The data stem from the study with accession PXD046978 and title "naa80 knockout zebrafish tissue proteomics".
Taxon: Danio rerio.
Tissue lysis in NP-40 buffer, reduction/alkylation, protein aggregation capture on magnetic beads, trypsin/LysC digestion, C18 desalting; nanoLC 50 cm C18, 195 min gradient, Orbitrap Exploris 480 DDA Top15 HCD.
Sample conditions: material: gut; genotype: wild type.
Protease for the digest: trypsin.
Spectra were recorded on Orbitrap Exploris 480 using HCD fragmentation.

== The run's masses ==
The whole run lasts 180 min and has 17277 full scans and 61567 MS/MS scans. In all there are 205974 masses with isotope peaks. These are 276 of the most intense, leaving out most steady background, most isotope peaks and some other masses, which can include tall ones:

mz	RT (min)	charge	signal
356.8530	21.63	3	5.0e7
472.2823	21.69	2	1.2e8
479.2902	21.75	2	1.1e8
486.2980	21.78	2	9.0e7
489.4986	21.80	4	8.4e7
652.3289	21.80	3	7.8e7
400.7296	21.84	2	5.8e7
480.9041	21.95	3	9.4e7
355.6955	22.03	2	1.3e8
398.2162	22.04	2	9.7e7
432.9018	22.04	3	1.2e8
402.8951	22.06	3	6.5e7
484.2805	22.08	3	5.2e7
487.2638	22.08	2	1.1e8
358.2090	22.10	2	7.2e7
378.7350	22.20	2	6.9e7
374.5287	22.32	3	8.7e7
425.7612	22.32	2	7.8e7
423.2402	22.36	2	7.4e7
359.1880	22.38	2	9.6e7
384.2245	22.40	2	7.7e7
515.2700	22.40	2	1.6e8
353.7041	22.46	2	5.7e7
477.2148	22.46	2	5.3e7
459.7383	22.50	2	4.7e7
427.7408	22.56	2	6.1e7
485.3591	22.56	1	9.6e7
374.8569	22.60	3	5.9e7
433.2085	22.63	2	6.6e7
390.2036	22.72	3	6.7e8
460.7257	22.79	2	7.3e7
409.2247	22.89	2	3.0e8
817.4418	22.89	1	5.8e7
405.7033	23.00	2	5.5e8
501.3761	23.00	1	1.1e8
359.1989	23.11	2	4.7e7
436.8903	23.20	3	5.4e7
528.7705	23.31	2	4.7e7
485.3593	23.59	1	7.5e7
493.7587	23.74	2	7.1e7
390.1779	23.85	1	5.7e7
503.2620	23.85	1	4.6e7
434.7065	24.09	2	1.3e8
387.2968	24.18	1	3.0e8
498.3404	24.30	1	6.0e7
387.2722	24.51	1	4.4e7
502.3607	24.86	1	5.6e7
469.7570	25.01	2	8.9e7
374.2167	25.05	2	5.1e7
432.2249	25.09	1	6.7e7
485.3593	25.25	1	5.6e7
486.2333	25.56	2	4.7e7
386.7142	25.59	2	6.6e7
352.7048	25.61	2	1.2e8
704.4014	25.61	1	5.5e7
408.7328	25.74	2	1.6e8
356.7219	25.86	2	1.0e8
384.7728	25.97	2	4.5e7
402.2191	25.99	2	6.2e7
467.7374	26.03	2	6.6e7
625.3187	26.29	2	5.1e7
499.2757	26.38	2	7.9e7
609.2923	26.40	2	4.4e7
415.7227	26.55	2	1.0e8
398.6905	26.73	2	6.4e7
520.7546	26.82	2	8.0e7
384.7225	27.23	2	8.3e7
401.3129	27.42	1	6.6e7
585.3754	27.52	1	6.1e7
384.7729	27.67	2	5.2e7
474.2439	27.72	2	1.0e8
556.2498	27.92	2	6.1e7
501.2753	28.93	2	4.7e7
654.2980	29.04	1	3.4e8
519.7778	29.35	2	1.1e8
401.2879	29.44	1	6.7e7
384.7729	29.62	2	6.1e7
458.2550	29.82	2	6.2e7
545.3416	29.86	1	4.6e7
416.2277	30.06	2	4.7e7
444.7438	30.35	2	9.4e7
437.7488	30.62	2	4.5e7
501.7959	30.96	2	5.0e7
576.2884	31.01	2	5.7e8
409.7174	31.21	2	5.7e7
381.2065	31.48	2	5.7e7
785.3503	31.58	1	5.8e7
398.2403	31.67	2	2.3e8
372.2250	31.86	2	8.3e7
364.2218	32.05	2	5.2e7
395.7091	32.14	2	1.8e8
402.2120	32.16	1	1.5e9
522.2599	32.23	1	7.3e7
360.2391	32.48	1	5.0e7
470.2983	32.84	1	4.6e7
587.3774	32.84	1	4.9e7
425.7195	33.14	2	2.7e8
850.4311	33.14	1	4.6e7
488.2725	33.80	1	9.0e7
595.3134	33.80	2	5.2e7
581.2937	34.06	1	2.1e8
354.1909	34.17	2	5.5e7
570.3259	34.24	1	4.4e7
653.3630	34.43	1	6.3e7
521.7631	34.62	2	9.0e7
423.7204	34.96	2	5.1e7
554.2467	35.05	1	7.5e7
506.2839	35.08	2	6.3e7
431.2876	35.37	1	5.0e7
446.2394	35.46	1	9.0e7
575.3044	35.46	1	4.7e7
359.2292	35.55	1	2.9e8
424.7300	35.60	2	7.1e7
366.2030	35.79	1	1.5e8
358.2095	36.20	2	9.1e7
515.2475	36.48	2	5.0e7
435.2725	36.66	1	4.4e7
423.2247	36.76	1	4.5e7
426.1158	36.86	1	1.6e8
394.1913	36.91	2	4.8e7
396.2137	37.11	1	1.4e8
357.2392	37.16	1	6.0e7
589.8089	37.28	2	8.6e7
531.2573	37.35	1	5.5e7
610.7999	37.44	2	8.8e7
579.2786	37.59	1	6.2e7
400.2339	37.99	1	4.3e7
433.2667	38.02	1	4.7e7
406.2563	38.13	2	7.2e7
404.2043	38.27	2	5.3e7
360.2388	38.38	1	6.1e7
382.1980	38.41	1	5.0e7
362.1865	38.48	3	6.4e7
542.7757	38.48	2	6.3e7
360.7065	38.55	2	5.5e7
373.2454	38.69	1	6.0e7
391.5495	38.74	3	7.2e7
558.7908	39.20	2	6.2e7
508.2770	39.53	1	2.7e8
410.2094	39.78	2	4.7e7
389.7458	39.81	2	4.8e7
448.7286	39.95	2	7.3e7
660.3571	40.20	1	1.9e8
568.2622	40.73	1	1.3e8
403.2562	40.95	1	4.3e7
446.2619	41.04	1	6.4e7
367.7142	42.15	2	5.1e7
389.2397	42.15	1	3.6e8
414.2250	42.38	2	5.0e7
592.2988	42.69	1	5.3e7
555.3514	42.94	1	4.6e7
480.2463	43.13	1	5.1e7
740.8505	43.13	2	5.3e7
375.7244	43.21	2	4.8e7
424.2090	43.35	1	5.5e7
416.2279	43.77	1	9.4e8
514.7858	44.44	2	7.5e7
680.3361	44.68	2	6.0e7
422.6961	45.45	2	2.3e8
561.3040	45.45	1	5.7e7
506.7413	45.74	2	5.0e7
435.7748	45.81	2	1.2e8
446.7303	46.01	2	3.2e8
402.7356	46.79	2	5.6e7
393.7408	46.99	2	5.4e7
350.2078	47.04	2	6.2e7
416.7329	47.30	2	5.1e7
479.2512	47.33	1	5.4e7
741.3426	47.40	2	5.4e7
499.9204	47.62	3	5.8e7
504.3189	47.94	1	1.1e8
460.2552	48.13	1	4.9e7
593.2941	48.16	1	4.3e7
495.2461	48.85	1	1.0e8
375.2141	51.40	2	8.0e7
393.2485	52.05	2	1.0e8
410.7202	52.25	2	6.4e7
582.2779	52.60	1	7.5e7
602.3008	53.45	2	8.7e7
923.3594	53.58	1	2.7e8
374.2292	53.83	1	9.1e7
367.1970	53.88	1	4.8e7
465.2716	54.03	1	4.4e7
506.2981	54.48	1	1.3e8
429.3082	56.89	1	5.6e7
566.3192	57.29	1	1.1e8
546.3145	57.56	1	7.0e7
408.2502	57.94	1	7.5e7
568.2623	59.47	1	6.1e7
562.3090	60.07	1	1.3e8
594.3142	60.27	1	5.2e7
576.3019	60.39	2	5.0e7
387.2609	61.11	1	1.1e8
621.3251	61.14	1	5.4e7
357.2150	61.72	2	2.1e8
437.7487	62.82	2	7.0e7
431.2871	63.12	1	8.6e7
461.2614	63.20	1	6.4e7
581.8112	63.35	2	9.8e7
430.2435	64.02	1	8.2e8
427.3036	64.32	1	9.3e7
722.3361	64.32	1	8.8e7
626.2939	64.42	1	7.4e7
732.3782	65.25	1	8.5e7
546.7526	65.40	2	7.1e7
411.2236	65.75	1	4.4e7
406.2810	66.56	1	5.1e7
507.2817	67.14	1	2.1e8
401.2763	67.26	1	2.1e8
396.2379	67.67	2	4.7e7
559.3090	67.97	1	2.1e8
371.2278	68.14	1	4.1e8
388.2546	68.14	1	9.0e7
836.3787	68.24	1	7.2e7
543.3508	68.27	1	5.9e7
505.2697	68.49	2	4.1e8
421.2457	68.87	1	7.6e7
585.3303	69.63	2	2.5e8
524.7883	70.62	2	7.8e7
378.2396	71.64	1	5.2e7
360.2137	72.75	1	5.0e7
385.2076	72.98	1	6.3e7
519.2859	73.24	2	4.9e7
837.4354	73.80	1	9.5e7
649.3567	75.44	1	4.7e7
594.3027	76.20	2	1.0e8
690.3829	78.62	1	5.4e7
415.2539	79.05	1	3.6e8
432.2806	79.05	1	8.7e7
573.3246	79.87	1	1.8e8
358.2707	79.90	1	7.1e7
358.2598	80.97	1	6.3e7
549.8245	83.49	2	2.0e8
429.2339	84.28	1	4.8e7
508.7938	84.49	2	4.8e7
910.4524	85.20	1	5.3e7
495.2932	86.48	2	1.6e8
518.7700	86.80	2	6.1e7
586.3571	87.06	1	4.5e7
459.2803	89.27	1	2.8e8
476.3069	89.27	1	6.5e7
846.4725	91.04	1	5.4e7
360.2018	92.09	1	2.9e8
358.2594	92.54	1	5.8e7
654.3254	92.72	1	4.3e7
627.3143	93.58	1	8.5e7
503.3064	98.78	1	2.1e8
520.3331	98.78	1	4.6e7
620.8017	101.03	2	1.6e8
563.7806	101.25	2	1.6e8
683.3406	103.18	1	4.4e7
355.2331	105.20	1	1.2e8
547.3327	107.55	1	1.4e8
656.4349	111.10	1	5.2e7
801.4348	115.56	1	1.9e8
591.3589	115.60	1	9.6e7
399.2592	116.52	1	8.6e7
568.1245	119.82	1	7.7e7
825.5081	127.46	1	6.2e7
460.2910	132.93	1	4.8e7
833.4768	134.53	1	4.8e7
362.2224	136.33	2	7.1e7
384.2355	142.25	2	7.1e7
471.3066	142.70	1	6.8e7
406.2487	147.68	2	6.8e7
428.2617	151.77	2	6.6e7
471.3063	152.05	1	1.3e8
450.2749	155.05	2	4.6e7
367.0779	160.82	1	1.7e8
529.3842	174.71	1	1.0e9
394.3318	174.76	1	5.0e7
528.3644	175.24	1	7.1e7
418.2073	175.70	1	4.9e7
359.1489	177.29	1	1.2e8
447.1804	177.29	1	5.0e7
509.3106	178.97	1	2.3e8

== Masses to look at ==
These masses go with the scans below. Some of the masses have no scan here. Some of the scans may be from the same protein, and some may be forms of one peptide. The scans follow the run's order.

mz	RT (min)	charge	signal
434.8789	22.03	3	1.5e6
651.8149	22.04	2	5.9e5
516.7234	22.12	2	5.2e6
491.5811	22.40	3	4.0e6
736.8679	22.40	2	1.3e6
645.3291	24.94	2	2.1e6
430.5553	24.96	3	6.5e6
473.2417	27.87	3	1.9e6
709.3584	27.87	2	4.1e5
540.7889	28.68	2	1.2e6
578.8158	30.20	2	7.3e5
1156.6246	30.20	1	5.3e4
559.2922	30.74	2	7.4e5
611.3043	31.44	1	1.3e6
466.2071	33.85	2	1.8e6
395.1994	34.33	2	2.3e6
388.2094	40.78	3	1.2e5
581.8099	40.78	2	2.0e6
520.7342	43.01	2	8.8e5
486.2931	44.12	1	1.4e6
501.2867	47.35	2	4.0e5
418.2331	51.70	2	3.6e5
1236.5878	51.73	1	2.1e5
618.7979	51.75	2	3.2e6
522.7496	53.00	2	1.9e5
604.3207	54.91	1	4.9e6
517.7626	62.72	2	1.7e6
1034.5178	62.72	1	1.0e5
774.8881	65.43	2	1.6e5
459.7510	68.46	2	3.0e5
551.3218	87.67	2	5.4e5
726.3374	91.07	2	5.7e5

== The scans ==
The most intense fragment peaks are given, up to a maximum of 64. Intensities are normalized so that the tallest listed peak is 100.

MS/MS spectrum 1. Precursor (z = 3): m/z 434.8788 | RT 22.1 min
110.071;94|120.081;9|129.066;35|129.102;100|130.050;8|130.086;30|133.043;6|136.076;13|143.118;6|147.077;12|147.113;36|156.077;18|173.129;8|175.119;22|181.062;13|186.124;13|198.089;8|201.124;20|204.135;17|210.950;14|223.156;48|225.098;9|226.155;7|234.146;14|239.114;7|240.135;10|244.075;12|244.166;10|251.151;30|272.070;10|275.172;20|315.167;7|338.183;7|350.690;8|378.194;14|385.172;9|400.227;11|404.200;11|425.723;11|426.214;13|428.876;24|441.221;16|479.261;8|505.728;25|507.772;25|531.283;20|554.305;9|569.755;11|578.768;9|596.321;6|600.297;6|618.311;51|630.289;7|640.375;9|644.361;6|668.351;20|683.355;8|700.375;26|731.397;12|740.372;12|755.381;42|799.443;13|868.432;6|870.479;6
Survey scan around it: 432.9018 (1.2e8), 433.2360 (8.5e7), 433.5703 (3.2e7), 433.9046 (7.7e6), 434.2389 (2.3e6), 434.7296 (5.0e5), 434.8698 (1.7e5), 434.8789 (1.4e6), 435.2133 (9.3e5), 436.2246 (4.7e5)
First choice: QC(+57.02)GSAVGRPDAGK 99%
Protein: Transgelin (tagln, A0A8M9QHD6)
Ions assigned:
mz,ion
147.113,y1 +K
204.135,y2 +G
275.172,y3 +A
700.375,y7
350.690,y7²⁺
799.443,y8 +V
400.227,y8²⁺
870.479,y9 +A
479.261,y10²⁺ +S
507.772,y11²⁺ +G
578.768,b12²⁺
129.102,y1-H2O
130.086,y1-NH3
186.124,y2-H2O
683.355,y7-NH3
272.070,b2-NH3
505.728,b10-H2O²⁺
569.755,b12-H2O²⁺
428.876,parent-H2O³⁺
315.167,int. GSAV
426.214,int. GRPD
133.043,imm C(cam)

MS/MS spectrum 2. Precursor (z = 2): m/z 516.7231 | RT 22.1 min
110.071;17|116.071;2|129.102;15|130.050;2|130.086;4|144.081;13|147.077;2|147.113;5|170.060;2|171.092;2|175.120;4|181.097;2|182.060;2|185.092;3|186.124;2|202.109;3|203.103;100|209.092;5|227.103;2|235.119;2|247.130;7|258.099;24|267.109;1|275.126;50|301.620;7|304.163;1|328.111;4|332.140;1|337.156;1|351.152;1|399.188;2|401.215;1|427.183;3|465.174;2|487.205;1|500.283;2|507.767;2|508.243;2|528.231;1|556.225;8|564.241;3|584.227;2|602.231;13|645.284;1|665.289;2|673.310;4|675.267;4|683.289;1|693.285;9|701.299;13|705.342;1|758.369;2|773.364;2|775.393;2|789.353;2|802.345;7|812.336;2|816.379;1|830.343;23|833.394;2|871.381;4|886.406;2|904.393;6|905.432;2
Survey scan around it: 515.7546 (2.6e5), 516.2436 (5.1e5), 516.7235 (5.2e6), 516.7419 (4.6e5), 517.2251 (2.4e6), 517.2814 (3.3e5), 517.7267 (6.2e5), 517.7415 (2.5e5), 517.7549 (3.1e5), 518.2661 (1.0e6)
First choice: HHPDDVEPS 98%
Protein: Aldo-keto reductase family 1 member A1-B (akr1a1b, Q568L5)
Ions assigned:
mz,ion
203.103,y2 +PS
275.126,b2 +HH
487.205,b4 +PD
602.231,b5 +D
301.620,b5²⁺
701.299,b6 +V
351.152,b6²⁺
830.343,b7 +E
185.092,y2-H2O
528.231,y5-H2O
584.227,b5-H2O
683.289,b6-H2O
812.336,b7-H2O
247.130,a2
673.310,a6
802.345,a7
209.092,int. EP-H2O
227.103,int. EP
235.119,int. HP
427.183,int. PDDV
465.174,int. HPDD
556.225,int. PDDVE
110.071,imm H

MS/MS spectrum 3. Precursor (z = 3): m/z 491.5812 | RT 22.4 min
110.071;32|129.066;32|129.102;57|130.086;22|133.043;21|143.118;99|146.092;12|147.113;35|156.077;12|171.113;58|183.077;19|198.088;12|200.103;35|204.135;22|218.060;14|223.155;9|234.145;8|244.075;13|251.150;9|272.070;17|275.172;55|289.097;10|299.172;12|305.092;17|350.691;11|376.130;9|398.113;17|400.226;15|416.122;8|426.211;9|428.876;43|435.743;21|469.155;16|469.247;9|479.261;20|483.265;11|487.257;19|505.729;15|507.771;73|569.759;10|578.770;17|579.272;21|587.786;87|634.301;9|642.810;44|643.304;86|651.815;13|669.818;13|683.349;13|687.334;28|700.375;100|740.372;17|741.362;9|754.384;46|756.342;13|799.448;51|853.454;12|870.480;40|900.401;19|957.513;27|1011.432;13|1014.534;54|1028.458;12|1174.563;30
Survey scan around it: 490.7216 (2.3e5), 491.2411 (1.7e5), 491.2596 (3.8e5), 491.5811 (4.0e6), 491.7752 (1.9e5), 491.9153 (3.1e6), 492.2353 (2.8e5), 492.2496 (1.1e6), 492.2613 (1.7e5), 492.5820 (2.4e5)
Against scan 1, this peptide measures about 170.11 Da heavier. Recurring here: scan 1's y3, y7, y7²⁺, y8, y8²⁺, y9, y10²⁺ and y11²⁺.
First choice: VAQC(+57.02)GSAVGRPDAGK 99%
Protein: Transgelin (tagln, A0A8M9QHD6)
Ions assigned:
mz,ion
147.113,y1 +K
204.135,y2 +G
275.172,y3 +A
487.257,y5 +PD
700.375,y7 +GR
350.691,y7²⁺
799.448,y8 +V
400.226,y8²⁺
870.480,y9 +A
435.743,y9²⁺
957.513,y10 +S
479.261,y10²⁺
1014.534,y11 +G
507.771,y11²⁺
1174.563,y12 +C(+57.02)
587.786,y12²⁺
651.815,y13²⁺ +Q
687.334,y14²⁺ +A
171.113,b2 +VA
299.172,b3 +Q
129.102,y1-H2O
130.086,y1-NH3
683.349,y7-NH3
853.454,y9-NH3
579.272,y12-NH3²⁺
642.810,y13-H2O²⁺
643.304,y13-NH3²⁺
756.342,b8-NH3
143.118,a2
129.066,int. AG
200.103,int. AQ
218.060,int. C(+57.02)G
289.097,int. QC(+57.02)
305.092,int. C(+57.02)GS
376.130,int. C(+57.02)GSA
426.211,int. GRPD
133.043,imm C(cam)

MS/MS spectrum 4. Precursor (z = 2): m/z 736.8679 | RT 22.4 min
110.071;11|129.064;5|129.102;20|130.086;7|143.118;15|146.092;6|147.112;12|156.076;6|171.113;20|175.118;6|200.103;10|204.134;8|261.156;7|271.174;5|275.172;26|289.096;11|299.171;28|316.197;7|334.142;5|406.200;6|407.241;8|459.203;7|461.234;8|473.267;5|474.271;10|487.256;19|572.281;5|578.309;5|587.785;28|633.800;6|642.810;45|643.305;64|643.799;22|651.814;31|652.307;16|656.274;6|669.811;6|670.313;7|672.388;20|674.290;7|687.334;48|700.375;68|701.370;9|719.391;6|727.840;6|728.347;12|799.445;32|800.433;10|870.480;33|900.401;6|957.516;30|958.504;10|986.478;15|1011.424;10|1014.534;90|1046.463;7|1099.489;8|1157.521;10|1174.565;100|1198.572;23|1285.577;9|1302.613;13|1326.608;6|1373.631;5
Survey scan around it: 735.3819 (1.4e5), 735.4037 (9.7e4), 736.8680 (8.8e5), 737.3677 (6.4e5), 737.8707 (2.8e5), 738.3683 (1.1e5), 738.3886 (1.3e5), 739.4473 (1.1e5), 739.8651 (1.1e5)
Same neutral mass as scan 3, at another charge and at about the same time. The peaks in common include that scan's y8, y9, y10, y11, y12, y12²⁺, y13²⁺ and y14²⁺.
First choice: VAQC(+57.02)GSAVGRPDAGK 99%
Protein: Transgelin (tagln, A0A8M9QHD6)
Ions assigned:
mz,ion
147.112,y1 +K
204.134,y2 +G
275.172,y3 +A
487.256,y5 +PD
700.375,y7 +GR
799.445,y8 +V
870.480,y9 +A
957.516,y10 +S
1014.534,y11 +G
1174.565,y12 +C(+57.02)
587.785,y12²⁺
1302.613,y13 +Q
651.814,y13²⁺
687.334,y14²⁺ +A
171.113,b2 +VA
299.171,b3 +Q
459.203,b4 +C(+57.02)
674.290,b7 +GSA
986.478,b10 +VGR
1198.572,b12 +PD
1326.608,b14 +AG
129.102,y1-H2O
130.086,y1-NH3
642.810,y13-H2O²⁺
643.305,y13-NH3²⁺
656.274,b7-H2O
143.118,a2
271.174,a3
728.347,parent-NH3²⁺
129.064,int. AG
200.103,int. AQ
289.096,int. QC(+57.02)

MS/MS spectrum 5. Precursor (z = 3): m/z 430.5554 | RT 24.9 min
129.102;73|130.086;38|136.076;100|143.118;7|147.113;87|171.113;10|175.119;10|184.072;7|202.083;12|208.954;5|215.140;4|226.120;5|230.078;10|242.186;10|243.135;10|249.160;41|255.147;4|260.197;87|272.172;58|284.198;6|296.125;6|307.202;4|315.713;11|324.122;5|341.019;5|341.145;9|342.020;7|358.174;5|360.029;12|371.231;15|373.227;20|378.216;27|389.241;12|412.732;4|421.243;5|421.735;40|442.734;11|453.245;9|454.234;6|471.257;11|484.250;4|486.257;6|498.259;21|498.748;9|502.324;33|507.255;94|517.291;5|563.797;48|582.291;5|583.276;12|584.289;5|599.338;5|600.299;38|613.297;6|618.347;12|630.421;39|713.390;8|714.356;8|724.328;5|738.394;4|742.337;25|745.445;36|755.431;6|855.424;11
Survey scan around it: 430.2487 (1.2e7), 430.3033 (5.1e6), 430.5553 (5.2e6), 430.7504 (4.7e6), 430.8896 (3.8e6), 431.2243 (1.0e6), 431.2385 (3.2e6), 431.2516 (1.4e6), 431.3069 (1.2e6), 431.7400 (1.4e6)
First choice: YIEETRPEPR 99%
Protein: Maleylacetoacetate isomerase (gstz1, Q6DGL3)
Ions assigned:
mz,ion
175.119,y1 +R
272.172,y2 +P
378.216,y6²⁺
442.734,y7²⁺ +E
507.255,y8²⁺ +E
563.797,y9²⁺ +I
255.147,y2-NH3
738.394,y6-NH3
249.160,a2
484.250,int. ETRP
136.076,imm Y

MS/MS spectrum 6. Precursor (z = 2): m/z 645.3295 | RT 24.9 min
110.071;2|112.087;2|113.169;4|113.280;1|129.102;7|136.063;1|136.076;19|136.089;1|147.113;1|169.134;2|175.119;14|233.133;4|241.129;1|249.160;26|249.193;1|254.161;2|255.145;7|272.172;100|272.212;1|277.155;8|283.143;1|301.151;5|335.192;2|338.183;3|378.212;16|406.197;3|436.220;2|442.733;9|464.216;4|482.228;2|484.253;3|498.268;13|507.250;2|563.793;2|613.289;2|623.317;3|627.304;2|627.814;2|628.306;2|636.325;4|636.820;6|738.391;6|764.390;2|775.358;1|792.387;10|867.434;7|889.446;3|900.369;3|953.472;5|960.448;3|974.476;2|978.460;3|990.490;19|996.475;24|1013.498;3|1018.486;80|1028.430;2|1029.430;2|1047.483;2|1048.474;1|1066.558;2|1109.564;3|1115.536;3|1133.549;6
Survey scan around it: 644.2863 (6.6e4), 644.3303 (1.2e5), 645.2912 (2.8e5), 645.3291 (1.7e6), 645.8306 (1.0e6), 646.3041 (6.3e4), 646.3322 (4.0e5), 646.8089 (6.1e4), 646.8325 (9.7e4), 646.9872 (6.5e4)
The same neutral mass as scan 5, in a different charge state and at about the same time. Recurring here: scan 5's y1, y2, y6²⁺, y7²⁺, y8²⁺ and y9²⁺.
First choice: YIEETRPEPR 99%
Protein: Maleylacetoacetate isomerase (gstz1, Q6DGL3)
Ions assigned:
mz,ion
175.119,y1 +R
272.172,y2 +P
498.268,y4 +PE
378.212,y6²⁺ +TR
442.733,y7²⁺ +E
1013.498,y8 +E
507.250,y8²⁺
563.793,y9²⁺ +I
277.155,b2 +YI
406.197,b3 +E
792.387,b6 +ETR
889.446,b7 +P
1018.486,b8 +E
1115.536,b9 +P
254.161,y2-H2O
255.145,y2-NH3
738.391,y6-NH3
867.434,y7-NH3
996.475,y8-NH3
1109.564,y9-NH3
775.358,b6-NH3
436.220,b7-H2O²⁺
249.160,a2
764.390,a6
990.490,a8
636.325,parent-H2O²⁺
636.820,parent-NH3²⁺
484.253,int. ETRP
112.087,imm R-NH3
136.076,imm Y

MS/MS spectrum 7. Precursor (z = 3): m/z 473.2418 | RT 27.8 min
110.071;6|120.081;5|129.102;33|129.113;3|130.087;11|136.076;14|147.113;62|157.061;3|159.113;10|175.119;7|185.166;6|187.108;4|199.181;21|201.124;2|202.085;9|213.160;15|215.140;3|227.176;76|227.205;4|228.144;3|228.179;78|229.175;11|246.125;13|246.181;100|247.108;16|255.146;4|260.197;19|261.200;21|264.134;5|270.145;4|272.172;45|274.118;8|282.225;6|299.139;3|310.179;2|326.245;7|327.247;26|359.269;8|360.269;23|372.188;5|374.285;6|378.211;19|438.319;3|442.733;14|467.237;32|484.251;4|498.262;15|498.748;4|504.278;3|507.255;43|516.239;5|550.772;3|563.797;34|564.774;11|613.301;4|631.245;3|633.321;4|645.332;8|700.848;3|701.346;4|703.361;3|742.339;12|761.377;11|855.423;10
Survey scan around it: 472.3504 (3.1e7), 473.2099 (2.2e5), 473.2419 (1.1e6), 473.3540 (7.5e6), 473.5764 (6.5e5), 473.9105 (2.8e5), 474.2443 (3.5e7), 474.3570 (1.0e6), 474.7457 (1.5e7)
Relative to scan 6, this peptide measures about 128.06 Da heavier. Recurring here: that scan's y1, y2, y4, y6²⁺, y7²⁺, y8²⁺ and y9²⁺.
First choice: QYIEETRPEPR 99%
Protein: Maleylacetoacetate isomerase (gstz1, Q6DGL3)
Ions assigned:
mz,ion
175.119,y1 +R
272.172,y2 +P
498.262,y4 +PE
378.211,y6²⁺ +TR
442.733,y7²⁺ +E
507.255,y8²⁺ +E
563.797,y9²⁺ +I
645.332,y10²⁺ +Y
255.146,y2-NH3
274.118,b2-H2O
516.239,b4-H2O
564.774,b9-H2O²⁺
613.301,b10-H2O²⁺
264.134,a2
467.237,parent-H2O³⁺
484.251,int. ETRP
129.113,imm R
136.076,imm Y

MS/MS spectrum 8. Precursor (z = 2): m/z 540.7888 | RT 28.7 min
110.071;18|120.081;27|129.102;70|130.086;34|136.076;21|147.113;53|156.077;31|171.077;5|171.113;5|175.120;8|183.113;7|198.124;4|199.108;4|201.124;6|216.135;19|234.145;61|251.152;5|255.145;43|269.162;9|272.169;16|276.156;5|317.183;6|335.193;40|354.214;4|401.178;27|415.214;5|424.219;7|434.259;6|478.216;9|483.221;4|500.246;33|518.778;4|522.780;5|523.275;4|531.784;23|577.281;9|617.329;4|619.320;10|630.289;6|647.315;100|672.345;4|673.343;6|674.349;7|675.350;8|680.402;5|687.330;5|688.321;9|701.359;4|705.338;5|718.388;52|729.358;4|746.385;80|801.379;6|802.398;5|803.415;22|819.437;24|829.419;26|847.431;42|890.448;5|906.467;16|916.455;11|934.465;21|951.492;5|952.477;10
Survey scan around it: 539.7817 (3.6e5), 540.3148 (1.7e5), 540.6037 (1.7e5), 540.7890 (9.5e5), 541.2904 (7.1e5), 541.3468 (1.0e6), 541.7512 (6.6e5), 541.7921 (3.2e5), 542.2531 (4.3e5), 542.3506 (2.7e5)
First choice: REDVFVTSK 99%
Protein: Aldo-keto reductase family 1 member A1-B (akr1a1b, Q568L5)
Ions assigned:
mz,ion
147.113,y1 +K
234.145,y2 +S
335.193,y3 +T
434.259,y4 +V
680.402,y6 +VF
401.178,b3 +RED
500.246,b4 +V
647.315,b5 +F
746.385,b6 +V
847.431,b7 +T
424.219,b7²⁺
934.465,b8 +S
129.102,y1-H2O
130.086,y1-NH3
216.135,y2-H2O
317.183,y3-H2O
483.221,b4-NH3
630.289,b5-NH3
729.358,b6-NH3
829.419,b7-H2O
415.214,b7-H2O²⁺
916.455,b8-H2O
619.320,a5
718.388,a6
819.437,a7
906.467,a8
531.784,parent-H2O²⁺
183.113,int. VT-H2O
201.124,int. VT
120.081,imm F

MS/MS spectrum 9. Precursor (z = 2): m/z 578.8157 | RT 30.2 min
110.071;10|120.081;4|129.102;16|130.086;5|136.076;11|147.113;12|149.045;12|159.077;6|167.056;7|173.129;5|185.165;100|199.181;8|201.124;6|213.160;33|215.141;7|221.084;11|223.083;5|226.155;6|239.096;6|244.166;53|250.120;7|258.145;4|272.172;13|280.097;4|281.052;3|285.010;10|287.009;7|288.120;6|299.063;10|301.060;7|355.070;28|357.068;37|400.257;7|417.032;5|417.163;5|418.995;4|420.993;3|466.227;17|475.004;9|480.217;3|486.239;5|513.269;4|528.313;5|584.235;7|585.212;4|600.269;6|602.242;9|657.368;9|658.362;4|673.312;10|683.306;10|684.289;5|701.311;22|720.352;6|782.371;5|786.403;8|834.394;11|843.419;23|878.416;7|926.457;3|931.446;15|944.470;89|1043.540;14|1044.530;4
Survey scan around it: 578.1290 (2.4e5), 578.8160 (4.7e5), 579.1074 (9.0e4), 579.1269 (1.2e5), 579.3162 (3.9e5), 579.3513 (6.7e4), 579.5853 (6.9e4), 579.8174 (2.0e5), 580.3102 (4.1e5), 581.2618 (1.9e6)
First choice: IVTGEEQGVPK 99%
Protein: Methylmalonyl-CoA mutase, mitochondrial (mmut, A5D6S3)
Ions assigned:
mz,ion
147.113,y1 +K
244.166,y2 +P
400.257,y4 +GV
528.313,y5 +Q
786.403,y7 +EE
843.419,y8 +G
944.470,y9 +T
1043.540,y10 +V
213.160,b2 +IV
129.102,y1-H2O
130.086,y1-NH3
226.155,y2-H2O
926.457,y9-H2O
513.269,y10-H2O²⁺
185.165,a2
159.077,int. TG
173.129,int. VT-CO
201.124,int. VT
258.145,int. VTG
288.120,int. TGE
417.163,int. TGEE

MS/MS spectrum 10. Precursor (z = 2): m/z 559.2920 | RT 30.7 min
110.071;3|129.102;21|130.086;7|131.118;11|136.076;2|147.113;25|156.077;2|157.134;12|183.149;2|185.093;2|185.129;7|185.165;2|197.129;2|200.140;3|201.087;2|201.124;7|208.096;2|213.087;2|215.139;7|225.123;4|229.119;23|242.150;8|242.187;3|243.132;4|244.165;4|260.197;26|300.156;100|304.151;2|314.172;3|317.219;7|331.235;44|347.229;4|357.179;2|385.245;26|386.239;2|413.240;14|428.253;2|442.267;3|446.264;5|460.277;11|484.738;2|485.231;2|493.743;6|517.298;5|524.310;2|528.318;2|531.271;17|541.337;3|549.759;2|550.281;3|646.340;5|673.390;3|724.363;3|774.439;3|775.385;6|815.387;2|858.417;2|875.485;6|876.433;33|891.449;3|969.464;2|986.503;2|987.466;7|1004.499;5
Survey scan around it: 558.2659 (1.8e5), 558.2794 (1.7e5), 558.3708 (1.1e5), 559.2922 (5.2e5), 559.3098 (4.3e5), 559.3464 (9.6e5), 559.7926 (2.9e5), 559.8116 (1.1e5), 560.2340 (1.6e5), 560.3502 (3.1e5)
First choice: IQTEEAEGLK 99%
Protein: Lipase maturation factor 1 isoform X2 (lmf1, A0AC58GWJ9)
Ions assigned:
mz,ion
147.113,y1 +K
260.197,y2 +L
317.219,y3 +G
446.264,y4 +E
517.298,y5 +A
646.340,y6 +E
775.385,y7 +E
876.433,y8 +T
1004.499,y9 +Q
242.150,b2 +IQ
129.102,y1-H2O
130.086,y1-NH3
242.187,y2-H2O
428.253,y4-H2O
858.417,y8-H2O
987.466,y9-NH3
493.743,y9-H2O²⁺
225.123,b2-NH3
550.281,parent-H2O²⁺
300.156,int. EGL

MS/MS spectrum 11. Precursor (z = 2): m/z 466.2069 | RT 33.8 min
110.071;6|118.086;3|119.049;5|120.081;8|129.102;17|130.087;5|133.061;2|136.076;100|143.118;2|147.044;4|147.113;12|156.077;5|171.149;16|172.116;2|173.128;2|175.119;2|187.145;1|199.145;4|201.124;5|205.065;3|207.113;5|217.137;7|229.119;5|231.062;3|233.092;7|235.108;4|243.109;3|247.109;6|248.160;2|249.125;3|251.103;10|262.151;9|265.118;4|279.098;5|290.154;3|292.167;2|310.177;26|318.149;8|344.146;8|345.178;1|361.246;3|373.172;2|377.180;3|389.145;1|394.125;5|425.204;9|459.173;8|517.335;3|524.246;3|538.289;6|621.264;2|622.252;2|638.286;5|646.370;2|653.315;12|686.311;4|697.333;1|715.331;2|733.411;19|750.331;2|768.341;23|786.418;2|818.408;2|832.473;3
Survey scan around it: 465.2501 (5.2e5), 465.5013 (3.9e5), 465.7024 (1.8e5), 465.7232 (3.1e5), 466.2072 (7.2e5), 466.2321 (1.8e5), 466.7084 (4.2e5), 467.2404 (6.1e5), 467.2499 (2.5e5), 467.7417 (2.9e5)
First choice: YDDIDYK 99%
Protein: Aldo-keto reductase family 1 member A1-B (akr1a1b, Q568L5)
Ions assigned:
mz,ion
147.113,y1 +K
310.177,y2 +Y
425.204,y3 +D
538.289,y4 +I
653.315,y5 +D
768.341,y6 +D
279.098,b2 +YD
394.125,b3 +D
129.102,y1-H2O
130.087,y1-NH3
292.167,y2-H2O
750.331,y6-H2O
251.103,a2
201.124,int. DI-CO
229.119,int. DI
231.062,int. DD
344.146,int. DDI
459.173,int. DDID
136.076,imm Y

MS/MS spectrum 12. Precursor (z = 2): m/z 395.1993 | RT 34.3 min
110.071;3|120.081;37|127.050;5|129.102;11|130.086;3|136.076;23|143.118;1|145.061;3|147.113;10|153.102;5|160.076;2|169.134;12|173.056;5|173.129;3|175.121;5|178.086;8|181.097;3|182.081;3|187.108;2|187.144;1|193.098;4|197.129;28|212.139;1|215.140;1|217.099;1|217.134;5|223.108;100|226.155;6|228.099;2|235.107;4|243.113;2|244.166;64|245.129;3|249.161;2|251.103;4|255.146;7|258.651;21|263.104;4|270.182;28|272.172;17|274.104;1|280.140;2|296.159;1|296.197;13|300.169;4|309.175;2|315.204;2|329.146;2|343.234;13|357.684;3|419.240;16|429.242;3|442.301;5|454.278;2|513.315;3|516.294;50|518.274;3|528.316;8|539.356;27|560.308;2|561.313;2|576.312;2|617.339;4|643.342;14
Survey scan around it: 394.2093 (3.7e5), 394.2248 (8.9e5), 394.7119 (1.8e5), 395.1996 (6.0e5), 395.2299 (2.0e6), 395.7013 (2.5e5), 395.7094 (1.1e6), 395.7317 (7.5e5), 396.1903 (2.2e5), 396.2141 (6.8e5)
First choice: GDTPFPR 65% / none of these 35%
Protein: Aldo-keto reductase family 1 member A1-B (akr1a1b, Q568L5), if the peptide is right
Ions assigned:
mz,ion
175.121,y1 +R
272.172,y2 +P
419.240,y3 +F
516.294,y4 +P
258.651,y4²⁺
617.339,y5 +T
309.175,y5²⁺
173.056,b2 +GD
274.104,b3 +T
255.146,y2-NH3
300.169,y5-H2O²⁺
357.684,y6-H2O²⁺
145.061,a2
120.081,imm F

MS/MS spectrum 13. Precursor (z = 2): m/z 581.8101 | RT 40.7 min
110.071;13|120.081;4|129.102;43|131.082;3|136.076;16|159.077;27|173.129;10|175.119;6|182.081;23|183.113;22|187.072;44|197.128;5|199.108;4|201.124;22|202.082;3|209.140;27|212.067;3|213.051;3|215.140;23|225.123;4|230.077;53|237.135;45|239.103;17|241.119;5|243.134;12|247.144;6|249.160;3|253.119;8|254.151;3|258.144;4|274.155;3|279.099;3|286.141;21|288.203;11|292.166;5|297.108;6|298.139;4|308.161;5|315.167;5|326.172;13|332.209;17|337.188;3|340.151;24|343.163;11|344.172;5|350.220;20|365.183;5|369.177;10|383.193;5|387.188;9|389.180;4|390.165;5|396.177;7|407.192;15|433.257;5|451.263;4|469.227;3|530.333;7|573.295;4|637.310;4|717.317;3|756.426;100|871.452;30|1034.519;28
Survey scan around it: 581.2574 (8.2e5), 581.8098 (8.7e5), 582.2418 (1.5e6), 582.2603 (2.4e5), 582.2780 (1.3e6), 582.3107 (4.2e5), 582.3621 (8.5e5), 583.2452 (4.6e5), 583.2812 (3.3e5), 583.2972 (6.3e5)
First choice: KYDPELELR 99%
Protein: Transgelin (tagln, A0A8M9QHD6)
Ions assigned:
mz,ion
175.119,y1 +R
288.203,y2 +L
530.333,y4 +LE
756.426,y6 +PE
871.452,y7 +D
1034.519,y8 +Y
292.166,b2 +KY
407.192,b3 +D
274.155,b2-H2O
389.180,b3-H2O
390.165,b3-NH3
573.295,parent-NH3²⁺
469.227,int. PELE
136.076,imm Y

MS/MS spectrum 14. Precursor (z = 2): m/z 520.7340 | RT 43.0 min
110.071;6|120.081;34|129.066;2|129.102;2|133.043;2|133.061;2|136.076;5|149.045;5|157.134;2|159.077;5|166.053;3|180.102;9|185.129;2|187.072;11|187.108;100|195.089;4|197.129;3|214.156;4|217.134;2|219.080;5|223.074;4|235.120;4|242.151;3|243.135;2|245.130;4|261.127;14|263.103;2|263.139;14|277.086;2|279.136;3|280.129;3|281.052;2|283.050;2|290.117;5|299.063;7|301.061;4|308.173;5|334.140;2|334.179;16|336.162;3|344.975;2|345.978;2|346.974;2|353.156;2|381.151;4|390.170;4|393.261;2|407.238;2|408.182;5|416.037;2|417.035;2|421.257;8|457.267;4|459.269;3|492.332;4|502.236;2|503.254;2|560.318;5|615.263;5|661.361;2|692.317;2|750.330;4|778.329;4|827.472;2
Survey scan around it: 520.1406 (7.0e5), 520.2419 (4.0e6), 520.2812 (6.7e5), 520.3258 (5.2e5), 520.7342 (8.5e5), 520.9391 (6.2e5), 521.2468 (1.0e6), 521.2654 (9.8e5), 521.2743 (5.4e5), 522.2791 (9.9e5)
First choice: DAGHPHYPF 40% / none of these 60%
Protein: Aldo-keto reductase family 1 member A1-B (akr1a1b, Q568L5), if the peptide is right
Ions assigned:
mz,ion
263.139,y2 +PF
187.072,b2 +DA
381.151,b4 +GH
615.263,b6 +PH
778.329,b7 +Y
245.130,y2-H2O
159.077,a2
353.156,a4
750.330,a7
110.071,imm H
120.081,imm F
136.076,imm Y

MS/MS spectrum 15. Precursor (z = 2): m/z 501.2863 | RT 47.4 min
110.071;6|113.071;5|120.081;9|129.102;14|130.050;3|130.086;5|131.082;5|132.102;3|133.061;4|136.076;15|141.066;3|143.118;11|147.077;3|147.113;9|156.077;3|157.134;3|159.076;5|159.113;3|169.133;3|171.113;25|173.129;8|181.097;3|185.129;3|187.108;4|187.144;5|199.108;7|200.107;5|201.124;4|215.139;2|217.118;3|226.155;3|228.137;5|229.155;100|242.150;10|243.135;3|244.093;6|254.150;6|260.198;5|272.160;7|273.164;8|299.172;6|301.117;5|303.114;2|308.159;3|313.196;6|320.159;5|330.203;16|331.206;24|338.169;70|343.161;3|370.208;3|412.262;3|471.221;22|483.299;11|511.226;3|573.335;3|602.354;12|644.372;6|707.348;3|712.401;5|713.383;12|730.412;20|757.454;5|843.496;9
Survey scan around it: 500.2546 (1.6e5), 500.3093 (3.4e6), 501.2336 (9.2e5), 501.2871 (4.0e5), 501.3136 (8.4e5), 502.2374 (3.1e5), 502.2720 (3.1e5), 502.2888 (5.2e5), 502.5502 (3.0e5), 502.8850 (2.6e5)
First choice: GTIQNDILK 99%
Protein: Methylmalonyl-CoA mutase, mitochondrial (mmut, A5D6S3)
Ions assigned:
mz,ion
147.113,y1 +K
260.198,y2 +L
602.354,y5 +NDI
730.412,y6 +Q
843.496,y7 +I
159.076,b2 +GT
272.160,b3 +I
129.102,y1-H2O
130.086,y1-NH3
712.401,y6-H2O
713.383,y6-NH3
141.066,b2-H2O
254.150,b3-H2O
131.082,a2

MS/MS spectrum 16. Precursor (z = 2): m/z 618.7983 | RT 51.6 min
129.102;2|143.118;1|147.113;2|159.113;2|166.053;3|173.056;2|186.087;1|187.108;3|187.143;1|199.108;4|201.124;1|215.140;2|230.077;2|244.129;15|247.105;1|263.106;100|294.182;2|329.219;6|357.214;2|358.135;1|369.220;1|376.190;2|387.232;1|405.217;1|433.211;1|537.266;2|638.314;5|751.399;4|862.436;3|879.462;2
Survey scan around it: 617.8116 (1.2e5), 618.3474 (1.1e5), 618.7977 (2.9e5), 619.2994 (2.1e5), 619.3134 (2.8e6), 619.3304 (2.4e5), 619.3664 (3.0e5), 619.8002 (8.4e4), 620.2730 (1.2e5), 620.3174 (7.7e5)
First choice: DGGQQLTDQFK 90%
Protein: Maleylacetoacetate isomerase (gstz1, Q6DGL3)
Ions assigned:
mz,ion
147.113,y1 +K
294.182,y2 +F
537.266,y4 +DQ
638.314,y5 +T
751.399,y6 +L
879.462,y7 +Q
173.056,b2 +DG
230.077,b3 +G
358.135,b4 +Q
129.102,y1-H2O
405.217,y3-NH3
862.436,y7-NH3

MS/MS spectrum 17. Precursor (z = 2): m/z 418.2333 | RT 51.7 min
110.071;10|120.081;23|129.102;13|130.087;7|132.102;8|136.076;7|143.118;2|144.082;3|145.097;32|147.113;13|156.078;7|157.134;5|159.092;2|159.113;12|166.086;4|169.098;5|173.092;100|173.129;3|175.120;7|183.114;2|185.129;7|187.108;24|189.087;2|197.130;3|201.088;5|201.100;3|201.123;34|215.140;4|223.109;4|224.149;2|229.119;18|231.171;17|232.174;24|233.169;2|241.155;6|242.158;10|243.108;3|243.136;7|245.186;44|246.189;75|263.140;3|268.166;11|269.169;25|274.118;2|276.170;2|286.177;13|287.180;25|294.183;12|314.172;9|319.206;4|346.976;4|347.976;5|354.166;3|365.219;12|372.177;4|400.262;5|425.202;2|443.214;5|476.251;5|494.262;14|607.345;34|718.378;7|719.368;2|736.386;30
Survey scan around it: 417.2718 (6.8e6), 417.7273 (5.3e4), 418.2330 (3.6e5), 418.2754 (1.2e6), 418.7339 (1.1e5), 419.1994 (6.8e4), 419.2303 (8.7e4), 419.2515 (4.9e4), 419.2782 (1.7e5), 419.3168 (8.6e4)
First choice: VEIEAFK 99%
Protein: Maleylacetoacetate isomerase (gstz1, Q6DGL3)
Ions assigned:
mz,ion
147.113,y1 +K
294.183,y2 +F
365.219,y3 +A
494.262,y4 +E
607.345,y5 +I
736.386,y6 +E
229.119,b2 +VE
129.102,y1-H2O
130.087,y1-NH3
276.170,y2-H2O
476.251,y4-H2O
718.378,y6-H2O
719.368,y6-NH3
201.123,a2
314.172,int. IEA
354.166,int. EIE-H2O
372.177,int. EIE
443.214,int. EIEA
120.081,imm F

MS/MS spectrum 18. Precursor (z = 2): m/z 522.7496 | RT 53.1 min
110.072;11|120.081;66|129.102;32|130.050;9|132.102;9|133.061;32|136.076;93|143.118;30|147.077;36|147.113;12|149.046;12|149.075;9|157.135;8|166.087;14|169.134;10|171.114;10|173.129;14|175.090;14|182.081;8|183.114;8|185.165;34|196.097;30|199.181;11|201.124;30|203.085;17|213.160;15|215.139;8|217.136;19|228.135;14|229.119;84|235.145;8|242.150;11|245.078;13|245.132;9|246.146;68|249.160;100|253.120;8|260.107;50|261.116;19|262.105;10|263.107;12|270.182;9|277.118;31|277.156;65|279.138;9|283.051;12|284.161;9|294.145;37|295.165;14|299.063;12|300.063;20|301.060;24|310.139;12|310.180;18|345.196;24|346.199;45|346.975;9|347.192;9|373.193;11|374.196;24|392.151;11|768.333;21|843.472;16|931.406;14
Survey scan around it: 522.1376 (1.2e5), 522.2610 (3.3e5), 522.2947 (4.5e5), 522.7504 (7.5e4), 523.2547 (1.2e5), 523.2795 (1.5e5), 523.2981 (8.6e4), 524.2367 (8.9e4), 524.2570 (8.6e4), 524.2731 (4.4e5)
First choice: LYDDIDYK 60% / none of these 40%
Protein: Aldo-keto reductase family 1 member A1-B (akr1a1b, Q568L5), if the peptide is right
Ions assigned:
mz,ion
147.113,y1 +K
310.180,y2 +Y
931.406,y7
277.156,b2 +LY
129.102,y1-H2O
249.160,a2
136.076,imm Y

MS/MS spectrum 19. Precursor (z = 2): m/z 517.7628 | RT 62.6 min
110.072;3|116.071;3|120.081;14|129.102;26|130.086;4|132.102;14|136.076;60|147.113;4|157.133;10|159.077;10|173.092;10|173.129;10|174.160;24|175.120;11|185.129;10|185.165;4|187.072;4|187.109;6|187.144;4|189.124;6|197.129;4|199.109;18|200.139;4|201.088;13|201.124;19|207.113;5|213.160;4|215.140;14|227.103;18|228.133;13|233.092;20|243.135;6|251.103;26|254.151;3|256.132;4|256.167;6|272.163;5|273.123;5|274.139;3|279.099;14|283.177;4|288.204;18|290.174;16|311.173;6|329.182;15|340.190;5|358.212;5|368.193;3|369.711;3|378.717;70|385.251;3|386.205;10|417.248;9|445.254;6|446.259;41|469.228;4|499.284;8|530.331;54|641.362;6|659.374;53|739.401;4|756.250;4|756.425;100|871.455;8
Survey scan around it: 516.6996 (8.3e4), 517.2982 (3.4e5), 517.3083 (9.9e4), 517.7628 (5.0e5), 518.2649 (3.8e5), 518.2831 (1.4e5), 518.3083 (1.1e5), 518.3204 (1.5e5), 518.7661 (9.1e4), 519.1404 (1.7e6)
Against scan 13, this peptide measures about 128.09 Da lighter. The peaks in common include scan 13's y1, y2, y4, y6 and y7. Moved by the same mass: that scan's b3 to 279.099 (b2 here).
First choice: YDPELELR 99%
Protein: Transgelin (tagln, A0A8M9QHD6)
Ions assigned:
mz,ion
175.120,y1 +R
288.204,y2 +L
417.248,y3 +E
530.331,y4 +L
659.374,y5 +E
756.425,y6 +P
378.717,y6²⁺
871.455,y7 +D
279.099,b2 +YD
641.362,y5-H2O
739.401,y6-NH3
369.711,y6-H2O²⁺
251.103,a2
199.109,int. PE-CO
215.140,int. EL-CO
227.103,int. PE
243.135,int. EL
340.190,int. PEL
469.228,int. PELE
136.076,imm Y

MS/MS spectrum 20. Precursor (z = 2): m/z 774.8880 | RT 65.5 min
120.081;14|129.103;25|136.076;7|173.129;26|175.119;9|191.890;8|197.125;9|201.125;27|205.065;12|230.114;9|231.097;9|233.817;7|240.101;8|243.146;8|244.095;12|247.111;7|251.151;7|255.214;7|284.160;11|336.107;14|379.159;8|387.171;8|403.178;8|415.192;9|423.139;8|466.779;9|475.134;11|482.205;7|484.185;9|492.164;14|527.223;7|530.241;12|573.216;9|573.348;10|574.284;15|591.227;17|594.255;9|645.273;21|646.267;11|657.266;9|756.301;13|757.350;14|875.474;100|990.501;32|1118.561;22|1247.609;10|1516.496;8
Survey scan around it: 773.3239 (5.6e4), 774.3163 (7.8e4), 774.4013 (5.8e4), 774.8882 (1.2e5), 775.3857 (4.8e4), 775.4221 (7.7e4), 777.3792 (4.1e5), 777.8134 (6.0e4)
First choice: SLTEQDPYNNVIR 99%
Protein: Methylmalonyl-CoA mutase, mitochondrial (mmut, A5D6S3)
Ions assigned:
mz,ion
175.119,y1 +R
875.474,y7
990.501,y8 +D
1118.561,y9 +Q
1247.609,y10 +E
201.125,b2 +SL
284.160,b3-H2O
657.266,b6-NH3
173.129,a2
136.076,imm Y

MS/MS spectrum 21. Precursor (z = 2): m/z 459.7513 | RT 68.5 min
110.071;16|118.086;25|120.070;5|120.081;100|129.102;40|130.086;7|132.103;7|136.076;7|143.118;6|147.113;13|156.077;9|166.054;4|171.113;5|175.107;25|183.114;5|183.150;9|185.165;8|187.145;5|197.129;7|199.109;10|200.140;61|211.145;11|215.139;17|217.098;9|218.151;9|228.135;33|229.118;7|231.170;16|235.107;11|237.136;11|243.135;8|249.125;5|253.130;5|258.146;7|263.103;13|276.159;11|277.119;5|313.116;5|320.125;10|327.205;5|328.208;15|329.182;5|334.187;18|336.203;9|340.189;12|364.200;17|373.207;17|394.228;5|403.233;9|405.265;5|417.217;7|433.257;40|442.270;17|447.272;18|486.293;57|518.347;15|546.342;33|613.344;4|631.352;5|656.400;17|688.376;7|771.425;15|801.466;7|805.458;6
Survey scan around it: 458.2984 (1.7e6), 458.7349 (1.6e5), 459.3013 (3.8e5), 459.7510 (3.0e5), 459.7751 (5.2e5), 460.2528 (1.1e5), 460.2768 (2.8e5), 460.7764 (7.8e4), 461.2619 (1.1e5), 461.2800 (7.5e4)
First choice: FDGIPLEK 99%
Protein: Methylmalonyl-CoA mutase, mitochondrial (mmut, A5D6S3)
Ions assigned:
mz,ion
147.113,y1 +K
276.159,y2 +E
486.293,y4 +PL
656.400,y6 +GI
771.425,y7 +D
263.103,b2 +FD
320.125,b3 +G
129.102,y1-H2O
130.086,y1-NH3
258.146,y2-H2O
235.107,a2
340.189,int. PLE
120.081,imm F

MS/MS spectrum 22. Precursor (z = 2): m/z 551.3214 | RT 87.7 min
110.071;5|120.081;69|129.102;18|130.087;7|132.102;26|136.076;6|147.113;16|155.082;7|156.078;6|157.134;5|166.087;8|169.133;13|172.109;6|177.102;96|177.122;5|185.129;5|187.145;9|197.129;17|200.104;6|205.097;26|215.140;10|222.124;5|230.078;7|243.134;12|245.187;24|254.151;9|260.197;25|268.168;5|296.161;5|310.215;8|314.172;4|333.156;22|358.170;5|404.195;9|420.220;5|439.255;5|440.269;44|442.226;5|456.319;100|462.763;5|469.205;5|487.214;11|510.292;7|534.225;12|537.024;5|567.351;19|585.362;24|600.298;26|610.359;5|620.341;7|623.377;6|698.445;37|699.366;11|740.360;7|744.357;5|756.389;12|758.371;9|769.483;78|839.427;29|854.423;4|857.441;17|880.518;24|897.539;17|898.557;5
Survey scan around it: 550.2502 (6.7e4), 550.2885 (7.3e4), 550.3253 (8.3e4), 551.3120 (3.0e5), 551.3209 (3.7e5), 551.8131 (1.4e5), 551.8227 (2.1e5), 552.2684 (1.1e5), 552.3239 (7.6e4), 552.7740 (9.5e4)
First choice: GFQALEPVLK 99%
Protein: Maleylacetoacetate isomerase (gstz1, Q6DGL3)
Ions assigned:
mz,ion
147.113,y1 +K
260.197,y2 +L
456.319,y4 +PV
585.362,y5 +E
698.445,y6 +L
769.483,y7 +A
897.539,y8 +Q
205.097,b2 +GF
333.156,b3 +Q
404.195,b4 +A
129.102,y1-H2O
130.087,y1-NH3
567.351,y5-H2O
880.518,y8-NH3
440.269,y8-H2O²⁺
177.102,a2
157.134,int. AL-CO
169.133,int. PV-CO
172.109,int. QA-CO
185.129,int. AL
197.129,int. PV
200.104,int. QA
215.140,int. LE-CO
243.134,int. LE
296.161,int. ALE-H2O
310.215,int. PVL
314.172,int. ALE
439.255,int. LEPV
120.081,imm F

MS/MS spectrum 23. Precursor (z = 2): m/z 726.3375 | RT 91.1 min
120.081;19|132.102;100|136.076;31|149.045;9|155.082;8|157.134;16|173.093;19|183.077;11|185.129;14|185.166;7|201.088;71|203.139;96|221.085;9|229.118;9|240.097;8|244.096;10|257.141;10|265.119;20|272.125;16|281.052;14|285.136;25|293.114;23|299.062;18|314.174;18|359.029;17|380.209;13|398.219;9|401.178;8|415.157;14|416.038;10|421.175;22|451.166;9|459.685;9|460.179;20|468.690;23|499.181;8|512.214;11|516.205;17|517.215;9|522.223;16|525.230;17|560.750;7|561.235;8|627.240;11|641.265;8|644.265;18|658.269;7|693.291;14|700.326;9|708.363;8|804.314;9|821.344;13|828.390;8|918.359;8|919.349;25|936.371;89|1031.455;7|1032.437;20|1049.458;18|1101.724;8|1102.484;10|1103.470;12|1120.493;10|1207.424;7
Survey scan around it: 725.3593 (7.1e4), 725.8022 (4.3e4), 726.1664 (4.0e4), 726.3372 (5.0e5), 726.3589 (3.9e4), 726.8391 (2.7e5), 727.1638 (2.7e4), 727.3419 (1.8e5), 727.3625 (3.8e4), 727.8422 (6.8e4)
First choice: none found

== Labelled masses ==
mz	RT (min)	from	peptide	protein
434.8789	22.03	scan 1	QC(+57.02)GSAVGRPDAGK	tagln
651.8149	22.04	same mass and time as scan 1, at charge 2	QC(+57.02)GSAVGRPDAGK	tagln
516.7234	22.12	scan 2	HHPDDVEPS	akr1a1b
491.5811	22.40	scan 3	VAQC(+57.02)GSAVGRPDAGK	tagln
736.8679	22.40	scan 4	VAQC(+57.02)GSAVGRPDAGK	tagln
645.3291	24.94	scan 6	YIEETRPEPR	gstz1
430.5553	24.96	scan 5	YIEETRPEPR	gstz1
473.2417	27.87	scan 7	QYIEETRPEPR	gstz1
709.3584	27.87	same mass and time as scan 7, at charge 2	QYIEETRPEPR	gstz1
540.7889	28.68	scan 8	REDVFVTSK	akr1a1b
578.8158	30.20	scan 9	IVTGEEQGVPK	mmut
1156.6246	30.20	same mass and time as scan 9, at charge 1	IVTGEEQGVPK	mmut
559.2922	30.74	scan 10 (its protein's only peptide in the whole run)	IQTEEAEGLK	lmf1 (rests on one peptide)
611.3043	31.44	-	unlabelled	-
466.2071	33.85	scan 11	YDDIDYK	akr1a1b
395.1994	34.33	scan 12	GDTPFPR (uncertain)	akr1a1b, if the peptide is right
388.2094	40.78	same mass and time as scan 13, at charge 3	KYDPELELR	tagln
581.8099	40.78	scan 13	KYDPELELR	tagln
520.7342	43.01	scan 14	DAGHPHYPF (only a guess)	akr1a1b, if the peptide is right
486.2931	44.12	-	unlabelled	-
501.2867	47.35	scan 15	GTIQNDILK	mmut
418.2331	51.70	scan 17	VEIEAFK	gstz1
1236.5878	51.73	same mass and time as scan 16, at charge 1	DGGQQLTDQFK	gstz1
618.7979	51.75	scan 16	DGGQQLTDQFK	gstz1
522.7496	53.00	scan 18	LYDDIDYK (uncertain)	akr1a1b, if the peptide is right
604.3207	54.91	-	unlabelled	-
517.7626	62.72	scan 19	YDPELELR	tagln
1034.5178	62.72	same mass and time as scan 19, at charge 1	YDPELELR	tagln
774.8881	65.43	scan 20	SLTEQDPYNNVIR	mmut
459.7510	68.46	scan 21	FDGIPLEK	mmut
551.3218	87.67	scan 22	GFQALEPVLK	gstz1
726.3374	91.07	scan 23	unlabelled	-

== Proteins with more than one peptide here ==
- Scans 1, 3, 4, 13 and 19: 4 peptides of Transgelin (tagln, A0A8M9QHD6). These scans cover residues 28-36 and 42-56 of its 206 residues.
- Scans 2, 8 and 11: 3 peptides of Aldo-keto reductase family 1 member A1-B (akr1a1b, Q568L5). These scans cover residues 71-79, 85-93 and 134-140 of its 324 residues. Scans 12, 14 and 18 may belong here too.
- Scans 5, 6, 7, 16, 17 and 22: 5 peptides of Maleylacetoacetate isomerase (gstz1, Q6DGL3). These scans cover residues 46-56, 82-92, 142-151 and 198-204 of its 220 residues.
- Scans 9, 15, 20 and 21: 4 peptides of Methylmalonyl-CoA mutase, mitochondrial (mmut, A5D6S3). These scans cover residues 181-188, 207-217, 222-230 and 364-376 of its 757 residues.